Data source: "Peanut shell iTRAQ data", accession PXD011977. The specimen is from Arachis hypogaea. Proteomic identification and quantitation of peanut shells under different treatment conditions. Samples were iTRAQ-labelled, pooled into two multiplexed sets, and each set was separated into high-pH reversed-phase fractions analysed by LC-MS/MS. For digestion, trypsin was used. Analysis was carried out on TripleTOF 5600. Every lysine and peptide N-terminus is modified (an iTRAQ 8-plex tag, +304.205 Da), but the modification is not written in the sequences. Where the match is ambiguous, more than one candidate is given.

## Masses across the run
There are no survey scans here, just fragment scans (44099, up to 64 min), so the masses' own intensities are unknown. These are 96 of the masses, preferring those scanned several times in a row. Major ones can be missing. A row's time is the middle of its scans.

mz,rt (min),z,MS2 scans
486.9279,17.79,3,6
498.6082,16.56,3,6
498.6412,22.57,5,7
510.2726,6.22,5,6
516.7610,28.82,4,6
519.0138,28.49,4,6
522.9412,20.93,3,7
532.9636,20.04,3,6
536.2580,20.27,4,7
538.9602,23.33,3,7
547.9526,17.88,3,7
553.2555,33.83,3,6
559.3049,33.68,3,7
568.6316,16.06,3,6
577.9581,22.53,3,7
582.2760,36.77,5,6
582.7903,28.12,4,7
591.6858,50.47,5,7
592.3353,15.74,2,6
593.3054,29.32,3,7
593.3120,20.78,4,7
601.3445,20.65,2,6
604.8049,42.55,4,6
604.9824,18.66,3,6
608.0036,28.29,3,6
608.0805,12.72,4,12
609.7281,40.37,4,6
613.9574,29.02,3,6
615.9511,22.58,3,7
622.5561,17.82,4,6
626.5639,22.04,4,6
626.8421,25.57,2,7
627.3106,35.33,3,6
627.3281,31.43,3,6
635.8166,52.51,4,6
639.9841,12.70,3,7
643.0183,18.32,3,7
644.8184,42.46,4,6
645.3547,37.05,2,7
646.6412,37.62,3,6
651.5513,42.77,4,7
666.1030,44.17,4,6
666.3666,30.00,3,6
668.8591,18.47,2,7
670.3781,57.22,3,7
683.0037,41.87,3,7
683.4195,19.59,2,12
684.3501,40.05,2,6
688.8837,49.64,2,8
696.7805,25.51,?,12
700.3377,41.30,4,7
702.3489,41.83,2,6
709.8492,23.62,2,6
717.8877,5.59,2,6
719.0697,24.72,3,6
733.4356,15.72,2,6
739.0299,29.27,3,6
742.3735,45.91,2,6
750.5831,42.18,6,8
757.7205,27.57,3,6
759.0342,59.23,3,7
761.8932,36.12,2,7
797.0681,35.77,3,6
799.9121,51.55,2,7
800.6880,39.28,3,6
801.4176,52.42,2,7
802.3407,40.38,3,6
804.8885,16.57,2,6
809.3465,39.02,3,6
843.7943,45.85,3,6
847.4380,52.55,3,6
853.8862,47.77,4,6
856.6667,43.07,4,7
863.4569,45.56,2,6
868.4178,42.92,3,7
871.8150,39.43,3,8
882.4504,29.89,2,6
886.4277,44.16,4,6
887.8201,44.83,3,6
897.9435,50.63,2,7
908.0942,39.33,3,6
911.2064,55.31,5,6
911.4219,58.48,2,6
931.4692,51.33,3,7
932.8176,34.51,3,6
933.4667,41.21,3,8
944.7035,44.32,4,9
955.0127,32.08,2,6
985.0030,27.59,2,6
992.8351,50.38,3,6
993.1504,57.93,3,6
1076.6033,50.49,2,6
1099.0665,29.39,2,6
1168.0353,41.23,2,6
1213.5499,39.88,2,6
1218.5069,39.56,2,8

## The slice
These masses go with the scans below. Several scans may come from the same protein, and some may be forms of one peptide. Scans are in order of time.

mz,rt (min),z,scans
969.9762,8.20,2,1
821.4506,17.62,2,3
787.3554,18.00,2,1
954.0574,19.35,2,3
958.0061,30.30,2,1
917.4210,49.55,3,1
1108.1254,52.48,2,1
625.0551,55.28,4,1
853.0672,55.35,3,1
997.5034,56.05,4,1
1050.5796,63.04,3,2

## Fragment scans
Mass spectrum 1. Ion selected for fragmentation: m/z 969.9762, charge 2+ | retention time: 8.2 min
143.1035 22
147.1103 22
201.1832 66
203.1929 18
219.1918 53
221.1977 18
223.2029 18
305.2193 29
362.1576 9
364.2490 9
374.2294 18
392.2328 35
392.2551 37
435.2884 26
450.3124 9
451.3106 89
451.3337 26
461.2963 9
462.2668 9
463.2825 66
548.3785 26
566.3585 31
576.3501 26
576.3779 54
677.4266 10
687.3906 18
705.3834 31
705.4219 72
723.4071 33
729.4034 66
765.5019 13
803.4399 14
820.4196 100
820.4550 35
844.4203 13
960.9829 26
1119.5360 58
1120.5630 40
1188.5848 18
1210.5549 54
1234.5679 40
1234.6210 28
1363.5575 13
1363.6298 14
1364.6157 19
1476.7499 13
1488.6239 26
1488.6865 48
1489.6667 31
First choice: SAIEN[Deamidated]STSDYDK
Confidence: 99%
Matched peaks:
364.25	a1
435.29	a2
451.31	y1
463.28	b2
548.38	a3
687.39	b4-H2O
705.42	b4
729.40	y3
820.42	b5
844.42	y4
960.98	p-H2O²⁺
1119.54	y7
1210.55	b9
1234.57	y8
1363.63	y9
1488.69	b11

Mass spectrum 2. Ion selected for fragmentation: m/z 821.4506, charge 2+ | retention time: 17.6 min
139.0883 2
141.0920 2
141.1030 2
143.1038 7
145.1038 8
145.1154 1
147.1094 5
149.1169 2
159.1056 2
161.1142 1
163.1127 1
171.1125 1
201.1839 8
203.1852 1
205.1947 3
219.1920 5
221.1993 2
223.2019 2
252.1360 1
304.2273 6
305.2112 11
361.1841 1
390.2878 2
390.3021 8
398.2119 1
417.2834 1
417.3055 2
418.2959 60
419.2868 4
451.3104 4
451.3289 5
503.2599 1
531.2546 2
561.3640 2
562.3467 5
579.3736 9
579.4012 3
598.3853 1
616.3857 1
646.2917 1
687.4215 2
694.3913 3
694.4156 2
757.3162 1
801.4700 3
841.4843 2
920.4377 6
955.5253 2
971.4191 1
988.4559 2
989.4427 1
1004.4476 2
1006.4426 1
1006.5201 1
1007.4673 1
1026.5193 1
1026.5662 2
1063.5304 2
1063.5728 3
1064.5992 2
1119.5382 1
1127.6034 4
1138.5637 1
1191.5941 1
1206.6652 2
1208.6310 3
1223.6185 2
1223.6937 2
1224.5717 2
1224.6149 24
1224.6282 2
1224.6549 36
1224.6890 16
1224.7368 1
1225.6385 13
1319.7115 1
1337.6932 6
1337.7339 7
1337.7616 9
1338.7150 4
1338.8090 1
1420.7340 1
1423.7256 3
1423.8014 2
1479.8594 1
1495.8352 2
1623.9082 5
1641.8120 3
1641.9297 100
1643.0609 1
First choice: LPTANFDQK
Confidence: 99%
Matched peaks:
305.21	tag ion
390.30	a1
418.30	b1
451.31	y1
531.25	internal-PTANF
561.36	y2-H2O
562.35	y2-NH3
579.37	y2
598.39	b3-H2O
616.39	b3
687.42	b4
694.42	y3
801.47	b5
841.48	y4
955.53	y5
1026.57	y6
1063.57	b7
1127.60	y7
1206.67	y8-H2O
1224.65	y8

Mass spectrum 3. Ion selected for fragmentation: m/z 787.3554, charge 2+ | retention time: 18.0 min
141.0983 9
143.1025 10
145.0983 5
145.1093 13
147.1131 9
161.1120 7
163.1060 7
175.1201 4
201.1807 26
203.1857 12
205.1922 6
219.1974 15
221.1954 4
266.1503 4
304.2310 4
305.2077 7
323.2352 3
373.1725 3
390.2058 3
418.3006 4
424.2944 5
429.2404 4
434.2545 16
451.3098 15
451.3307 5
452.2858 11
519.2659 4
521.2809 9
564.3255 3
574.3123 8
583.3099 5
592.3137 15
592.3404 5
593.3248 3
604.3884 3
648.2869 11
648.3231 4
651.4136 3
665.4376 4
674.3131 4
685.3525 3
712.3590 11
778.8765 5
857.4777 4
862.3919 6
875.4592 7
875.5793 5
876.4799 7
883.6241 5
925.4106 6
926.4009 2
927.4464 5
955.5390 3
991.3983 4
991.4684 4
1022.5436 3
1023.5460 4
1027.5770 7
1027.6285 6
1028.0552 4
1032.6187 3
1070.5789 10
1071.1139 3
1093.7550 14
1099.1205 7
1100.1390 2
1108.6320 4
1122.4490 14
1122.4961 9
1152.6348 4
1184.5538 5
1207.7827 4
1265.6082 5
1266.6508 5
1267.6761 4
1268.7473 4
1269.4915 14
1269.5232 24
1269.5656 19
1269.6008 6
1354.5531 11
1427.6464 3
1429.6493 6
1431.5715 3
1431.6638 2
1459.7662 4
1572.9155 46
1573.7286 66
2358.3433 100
First choice: FMEVDEEQSR
Confidence: 90%
Matched peaks:
175.12	y1
390.21	y3
424.29	a1
452.29	b1
583.31	b2
648.29	y5
712.36	b3
778.88	p-NH3²⁺
862.39	y7
1184.55	b7

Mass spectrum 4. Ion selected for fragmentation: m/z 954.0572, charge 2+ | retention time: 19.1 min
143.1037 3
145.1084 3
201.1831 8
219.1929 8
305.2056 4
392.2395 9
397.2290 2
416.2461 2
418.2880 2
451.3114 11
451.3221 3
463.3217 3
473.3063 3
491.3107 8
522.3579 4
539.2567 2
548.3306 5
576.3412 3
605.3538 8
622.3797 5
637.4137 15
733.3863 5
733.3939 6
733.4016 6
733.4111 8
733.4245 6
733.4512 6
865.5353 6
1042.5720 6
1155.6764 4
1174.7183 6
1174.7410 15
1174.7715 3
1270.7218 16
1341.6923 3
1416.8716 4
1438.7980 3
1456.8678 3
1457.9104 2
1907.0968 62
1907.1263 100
First choice: SVGGQPIVIDSVK
Confidence: 99%
Matched peaks:
392.24	b1
451.32	y1
463.32	a2
473.31	b2-H2O
491.31	b2
548.33	b3
605.35	b4
637.41	y3
733.41	b5
865.54	y5
1174.74	y8
1270.72	b10
1438.80	b12-H2O
1907.13	p

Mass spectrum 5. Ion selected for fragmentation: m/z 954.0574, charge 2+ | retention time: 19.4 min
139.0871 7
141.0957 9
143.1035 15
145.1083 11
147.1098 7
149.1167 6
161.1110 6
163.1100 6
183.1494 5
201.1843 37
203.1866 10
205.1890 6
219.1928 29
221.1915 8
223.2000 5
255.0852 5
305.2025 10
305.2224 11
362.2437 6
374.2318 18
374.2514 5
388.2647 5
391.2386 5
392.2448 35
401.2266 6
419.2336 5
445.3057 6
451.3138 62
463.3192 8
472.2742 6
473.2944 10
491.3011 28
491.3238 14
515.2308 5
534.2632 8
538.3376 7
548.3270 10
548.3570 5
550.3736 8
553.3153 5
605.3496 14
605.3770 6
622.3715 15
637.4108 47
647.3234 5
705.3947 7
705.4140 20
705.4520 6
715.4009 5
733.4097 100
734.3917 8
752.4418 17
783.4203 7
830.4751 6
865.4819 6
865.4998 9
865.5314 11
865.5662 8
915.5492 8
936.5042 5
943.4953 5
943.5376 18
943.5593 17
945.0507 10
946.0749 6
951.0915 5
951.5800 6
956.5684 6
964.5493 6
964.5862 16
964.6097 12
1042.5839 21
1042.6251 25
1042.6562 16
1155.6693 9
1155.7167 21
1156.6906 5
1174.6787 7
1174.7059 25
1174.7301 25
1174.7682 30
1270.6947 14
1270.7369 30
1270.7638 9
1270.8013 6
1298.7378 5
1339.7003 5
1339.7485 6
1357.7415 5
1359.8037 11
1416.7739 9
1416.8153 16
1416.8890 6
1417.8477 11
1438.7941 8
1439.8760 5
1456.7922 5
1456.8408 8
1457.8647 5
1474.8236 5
The same precursor as scan 4 and at about the same time. Shared peaks include scan 4's b3, b4, b5, b10, y1, y3, y5 and y8.
First choice: SVGGQPIVIDSVK
Confidence: 99%
Matched peaks:
392.24	b1
451.31	y1
463.32	a2
473.29	b2-H2O
548.33	b3
605.35	b4
637.41	y3
705.41	a5
715.40	b5-H2O
733.41	b5
752.44	y4
830.48	b6
865.53	y5
915.55	a7
943.56	b7
945.05	p-H2O²⁺
964.61	y6
1042.63	b8
1155.72	b9
1174.73	y8
1270.74	b10
1339.75	b11-H2O
1357.74	b11
1359.80	y10
1416.82	y11
1438.79	b12-H2O
1456.84	b12

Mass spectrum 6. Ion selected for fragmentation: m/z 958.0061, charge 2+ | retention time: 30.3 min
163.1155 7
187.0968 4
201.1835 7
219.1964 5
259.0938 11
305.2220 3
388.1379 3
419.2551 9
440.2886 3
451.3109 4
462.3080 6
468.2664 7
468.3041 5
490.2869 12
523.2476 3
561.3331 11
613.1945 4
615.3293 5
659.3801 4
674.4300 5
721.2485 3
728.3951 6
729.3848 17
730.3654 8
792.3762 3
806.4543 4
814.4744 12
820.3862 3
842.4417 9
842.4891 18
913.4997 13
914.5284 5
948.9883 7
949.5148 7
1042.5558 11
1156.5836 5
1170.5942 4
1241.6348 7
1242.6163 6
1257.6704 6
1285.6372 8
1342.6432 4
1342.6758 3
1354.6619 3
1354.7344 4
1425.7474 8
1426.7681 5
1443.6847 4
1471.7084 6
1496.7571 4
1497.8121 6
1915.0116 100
First choice: NAAIANSYFVASINR
Confidence: 99%
Matched peaks:
419.26	b1
490.29	b2
561.33	b3
659.38	y6
806.45	y7
949.51	p-NH3²⁺
1170.59	y10
1241.63	y11
1354.73	y12
1425.75	y13
1426.77	b11
1496.76	y14

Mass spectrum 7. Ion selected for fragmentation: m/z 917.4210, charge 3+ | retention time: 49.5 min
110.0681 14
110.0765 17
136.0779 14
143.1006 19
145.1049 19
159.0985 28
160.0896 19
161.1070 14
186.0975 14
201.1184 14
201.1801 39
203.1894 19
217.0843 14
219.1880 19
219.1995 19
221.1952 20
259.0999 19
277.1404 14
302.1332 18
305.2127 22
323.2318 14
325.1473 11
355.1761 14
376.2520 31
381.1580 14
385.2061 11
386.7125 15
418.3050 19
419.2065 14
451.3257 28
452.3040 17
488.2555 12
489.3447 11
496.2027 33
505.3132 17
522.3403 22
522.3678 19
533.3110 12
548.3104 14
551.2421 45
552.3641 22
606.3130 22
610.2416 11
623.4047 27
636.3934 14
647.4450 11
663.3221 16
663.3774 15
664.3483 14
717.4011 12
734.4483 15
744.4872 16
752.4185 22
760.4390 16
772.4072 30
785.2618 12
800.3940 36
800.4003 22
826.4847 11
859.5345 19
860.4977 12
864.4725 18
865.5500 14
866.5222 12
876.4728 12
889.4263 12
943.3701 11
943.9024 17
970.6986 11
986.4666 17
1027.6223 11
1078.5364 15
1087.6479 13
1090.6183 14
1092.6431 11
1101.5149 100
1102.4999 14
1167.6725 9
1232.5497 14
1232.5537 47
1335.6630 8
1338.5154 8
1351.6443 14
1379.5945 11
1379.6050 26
First choice: WDGHWDMFFDEDLETAK
Confidence: 98%
Matched peaks:
305.21	tag ion
451.33	y1
606.31	b2
623.40	y3
734.45	y4-H2O
772.41	a4
800.40	b4
986.47	b5
1101.51	b6
1232.55	b7
1379.61	b8

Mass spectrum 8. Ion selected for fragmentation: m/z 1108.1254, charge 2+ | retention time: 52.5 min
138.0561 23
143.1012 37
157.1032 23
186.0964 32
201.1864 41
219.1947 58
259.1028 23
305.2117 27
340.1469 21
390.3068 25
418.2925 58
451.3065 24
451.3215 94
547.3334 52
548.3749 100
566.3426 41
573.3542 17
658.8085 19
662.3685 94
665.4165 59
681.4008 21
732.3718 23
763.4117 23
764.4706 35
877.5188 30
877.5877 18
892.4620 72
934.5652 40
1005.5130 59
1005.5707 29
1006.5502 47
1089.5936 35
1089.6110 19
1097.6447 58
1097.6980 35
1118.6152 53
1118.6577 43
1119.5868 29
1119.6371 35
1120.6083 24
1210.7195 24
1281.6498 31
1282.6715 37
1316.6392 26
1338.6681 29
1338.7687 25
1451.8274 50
First choice: LEDTELIYGIVVDK
Confidence: 99%
Matched peaks:
305.21	tag ion
390.31	a1
418.29	b1
451.32	y1
547.33	b2
566.34	y2
662.37	b3
665.42	y3
763.41	b4
764.47	y4
892.46	b5
934.57	y6
1097.64	y7
1118.62	b7
1210.72	y8

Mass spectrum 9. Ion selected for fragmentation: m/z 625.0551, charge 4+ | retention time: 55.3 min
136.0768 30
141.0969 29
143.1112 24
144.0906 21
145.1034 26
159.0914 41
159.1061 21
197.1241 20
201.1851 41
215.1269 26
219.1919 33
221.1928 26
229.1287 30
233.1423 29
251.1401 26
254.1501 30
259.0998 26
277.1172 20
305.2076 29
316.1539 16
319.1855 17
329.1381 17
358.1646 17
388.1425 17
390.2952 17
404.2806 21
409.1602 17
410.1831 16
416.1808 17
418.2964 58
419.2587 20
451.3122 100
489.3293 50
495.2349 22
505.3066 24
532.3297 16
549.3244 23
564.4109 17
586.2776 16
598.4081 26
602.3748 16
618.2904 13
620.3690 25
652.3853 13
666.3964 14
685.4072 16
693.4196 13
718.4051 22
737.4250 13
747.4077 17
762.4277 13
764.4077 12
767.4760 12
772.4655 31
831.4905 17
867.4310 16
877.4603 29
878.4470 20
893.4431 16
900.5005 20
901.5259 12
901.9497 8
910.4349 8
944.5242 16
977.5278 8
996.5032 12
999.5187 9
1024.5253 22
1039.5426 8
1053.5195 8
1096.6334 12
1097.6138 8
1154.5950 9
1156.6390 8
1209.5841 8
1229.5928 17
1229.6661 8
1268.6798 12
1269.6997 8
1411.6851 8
First choice: unidentified

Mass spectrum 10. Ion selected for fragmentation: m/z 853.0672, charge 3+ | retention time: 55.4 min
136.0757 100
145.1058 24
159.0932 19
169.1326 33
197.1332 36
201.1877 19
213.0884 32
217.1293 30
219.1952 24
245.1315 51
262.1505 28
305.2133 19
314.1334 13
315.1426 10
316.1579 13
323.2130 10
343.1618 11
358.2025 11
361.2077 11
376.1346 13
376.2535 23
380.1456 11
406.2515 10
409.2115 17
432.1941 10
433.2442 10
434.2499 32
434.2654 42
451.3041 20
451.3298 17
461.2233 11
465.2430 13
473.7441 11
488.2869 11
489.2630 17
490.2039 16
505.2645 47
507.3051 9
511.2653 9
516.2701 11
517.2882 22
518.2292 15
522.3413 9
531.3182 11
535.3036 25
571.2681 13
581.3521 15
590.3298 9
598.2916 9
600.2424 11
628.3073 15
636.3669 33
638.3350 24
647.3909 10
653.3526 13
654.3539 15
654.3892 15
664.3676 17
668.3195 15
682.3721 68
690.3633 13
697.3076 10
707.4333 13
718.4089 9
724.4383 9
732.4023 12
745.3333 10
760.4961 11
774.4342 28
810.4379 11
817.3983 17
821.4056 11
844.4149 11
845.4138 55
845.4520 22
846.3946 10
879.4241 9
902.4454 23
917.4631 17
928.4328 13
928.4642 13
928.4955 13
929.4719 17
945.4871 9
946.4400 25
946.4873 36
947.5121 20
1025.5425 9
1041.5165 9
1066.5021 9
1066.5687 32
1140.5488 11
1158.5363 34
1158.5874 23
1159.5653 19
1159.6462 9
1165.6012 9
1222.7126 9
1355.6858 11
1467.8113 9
First choice: ETFYTPDPVVGYTDYPFLE
Confidence: 90%
Matched peaks:
136.08	Y immonium
305.21	tag ion
314.13	internal-TPD
380.15	internal-YTD
434.25	b1
505.26	y4
507.31	a2
517.29	b2-H2O
535.30	b2
654.39	a3
664.37	b3-H2O
668.32	y5
682.37	b3
928.46	b5-H2O
946.49	b5
1025.54	b6-H2O
1140.55	b7-H2O

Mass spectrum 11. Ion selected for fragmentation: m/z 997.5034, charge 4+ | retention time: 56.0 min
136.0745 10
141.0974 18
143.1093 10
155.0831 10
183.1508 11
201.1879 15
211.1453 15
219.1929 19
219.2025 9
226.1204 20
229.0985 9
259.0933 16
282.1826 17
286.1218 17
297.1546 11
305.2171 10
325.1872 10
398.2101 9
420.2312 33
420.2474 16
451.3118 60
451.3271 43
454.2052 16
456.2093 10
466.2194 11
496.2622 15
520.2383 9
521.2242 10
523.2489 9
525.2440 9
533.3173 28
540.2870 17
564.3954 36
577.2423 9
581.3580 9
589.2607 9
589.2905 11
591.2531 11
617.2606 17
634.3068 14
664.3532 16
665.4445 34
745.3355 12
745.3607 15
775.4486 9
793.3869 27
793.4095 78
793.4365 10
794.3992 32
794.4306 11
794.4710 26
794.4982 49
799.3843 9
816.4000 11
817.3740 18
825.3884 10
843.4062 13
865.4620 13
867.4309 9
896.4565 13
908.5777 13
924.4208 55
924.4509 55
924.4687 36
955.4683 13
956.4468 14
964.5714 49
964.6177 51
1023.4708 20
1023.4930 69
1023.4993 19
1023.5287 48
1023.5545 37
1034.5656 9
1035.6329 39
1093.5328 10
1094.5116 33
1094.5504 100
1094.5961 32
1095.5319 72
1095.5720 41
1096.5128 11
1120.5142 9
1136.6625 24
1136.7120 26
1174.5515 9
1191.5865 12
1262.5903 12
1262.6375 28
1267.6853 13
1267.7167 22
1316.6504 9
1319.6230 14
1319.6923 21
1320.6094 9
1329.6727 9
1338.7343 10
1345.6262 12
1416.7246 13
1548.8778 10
First choice: DIMEMVAPAGPMYQAGTLSGNPLAMTAGIETLK
Confidence: 99%
Matched peaks:
136.07	Y immonium
286.12	internal-GPM
297.15	internal-APAG
325.19	internal-NPL
420.25	b1
451.31	y1
533.32	b2
564.40	y2
591.25	internal-PMYQA
664.35	b3
665.44	y3
793.41	b4
794.50	y4
924.45	b5
1023.53	b6
1035.63	y7
1094.55	b7
1136.66	y8
1191.59	b8
1262.64	b9
1267.72	y9
1338.73	y10
1416.72	b11
1548.88	y12

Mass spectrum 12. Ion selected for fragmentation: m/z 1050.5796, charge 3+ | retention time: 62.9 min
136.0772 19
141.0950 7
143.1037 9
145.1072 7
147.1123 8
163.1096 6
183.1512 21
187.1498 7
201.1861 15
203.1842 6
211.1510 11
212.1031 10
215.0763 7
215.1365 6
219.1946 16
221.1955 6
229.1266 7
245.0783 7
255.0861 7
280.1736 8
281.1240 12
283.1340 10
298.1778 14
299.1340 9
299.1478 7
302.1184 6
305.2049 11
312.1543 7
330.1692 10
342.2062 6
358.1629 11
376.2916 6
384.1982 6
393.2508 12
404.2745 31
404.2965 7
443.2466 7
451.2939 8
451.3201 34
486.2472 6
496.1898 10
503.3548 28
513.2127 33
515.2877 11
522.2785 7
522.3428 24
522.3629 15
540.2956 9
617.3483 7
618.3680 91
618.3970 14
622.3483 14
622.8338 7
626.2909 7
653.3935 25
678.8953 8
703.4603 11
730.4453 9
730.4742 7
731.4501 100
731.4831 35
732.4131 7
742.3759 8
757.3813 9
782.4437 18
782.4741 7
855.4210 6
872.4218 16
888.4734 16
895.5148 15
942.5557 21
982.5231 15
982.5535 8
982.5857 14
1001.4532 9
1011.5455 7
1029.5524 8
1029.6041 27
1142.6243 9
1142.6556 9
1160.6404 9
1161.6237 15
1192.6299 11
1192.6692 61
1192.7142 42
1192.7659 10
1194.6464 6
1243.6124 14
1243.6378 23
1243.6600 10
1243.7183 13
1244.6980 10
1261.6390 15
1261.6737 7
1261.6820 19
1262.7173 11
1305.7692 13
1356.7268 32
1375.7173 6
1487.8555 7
First choice: VVDIPNSMTILDELLPISIEMAK
Confidence: 99%
Matched peaks:
212.10	internal-PN
215.14	internal-TI
245.08	internal-DE
281.12	internal-PNS-H2O
298.18	internal-PIS
299.13	internal-PNS
358.16	internal-LDE
376.29	a1
404.27	b1
443.25	internal-TILD
451.32	y1
503.35	b2
522.36	y2
618.37	b3
653.39	y3
703.46	a4
731.45	b4
782.44	y4
895.51	y5
942.56	b6
982.55	y6
1029.60	b7
1142.62	b8-H2O
1160.64	b8
1161.62	y18²⁺
1192.67	y8
1243.66	b9-H2O
1261.67	b9
1305.77	y9
1356.73	b10-H2O
1487.86	b11

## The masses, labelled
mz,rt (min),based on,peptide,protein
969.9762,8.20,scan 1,SAIEN[Deamidated]STSDYDK,Chaperonin CPN60-2 (A0A444XRR7)
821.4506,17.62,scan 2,LPTANFDQK,Chaperonin CPN60-2 (A0A444XRR7)
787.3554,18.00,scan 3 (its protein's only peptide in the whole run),FMEVDEEQSR,Small ribosomal subunit protein bS1c (A0A444ZEA1) (rests on one peptide)
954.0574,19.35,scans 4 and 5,SVGGQPIVIDSVK,"glutamate-1-semialdehyde 2,1-aminomutase (A0A445E3R9)"
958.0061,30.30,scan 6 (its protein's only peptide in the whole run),NAAIANSYFVASINR,Beta-ureidopropionase (A0A445DRU5) (rests on one peptide)
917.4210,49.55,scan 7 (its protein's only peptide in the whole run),WDGHWDMFFDEDLETAK,Cupin type-2 domain-containing protein (A0A445CNY5) (rests on one peptide)
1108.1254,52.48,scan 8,LEDTELIYGIVVDK,T-complex protein 1 subunit epsilon (A0A444X0C6)
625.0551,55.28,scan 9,no label,-
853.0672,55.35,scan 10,ETFYTPDPVVGYTDYPFLE,NADH:flavin oxidoreductase/NADH oxidase N-terminal domain-containing protein (A0A445CWS4) (or a close relative)
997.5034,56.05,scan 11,DIMEMVAPAGPMYQAGTLSGNPLAMTAGIETLK,"glutamate-1-semialdehyde 2,1-aminomutase (A0A445E3R9)"
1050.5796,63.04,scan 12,VVDIPNSMTILDELLPISIEMAK,"UDP-glucose 4,6-dehydratase (A0A445CHU1) (or a close relative)"

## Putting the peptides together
- Scans 1 and 2: 2 peptides of Chaperonin CPN60-2 (Ahy_B09g098392, A0A444XRR7). These scans cover residues 382-393 and 460-468 of its 580 residues.
- Scans 4, 5 and 11: 2 peptides of glutamate-1-semialdehyde 2,1-aminomutase (Ahy_A03g016588, A0A445E3R9). These scans cover residues 71-83 and 324-356 of its 468 residues.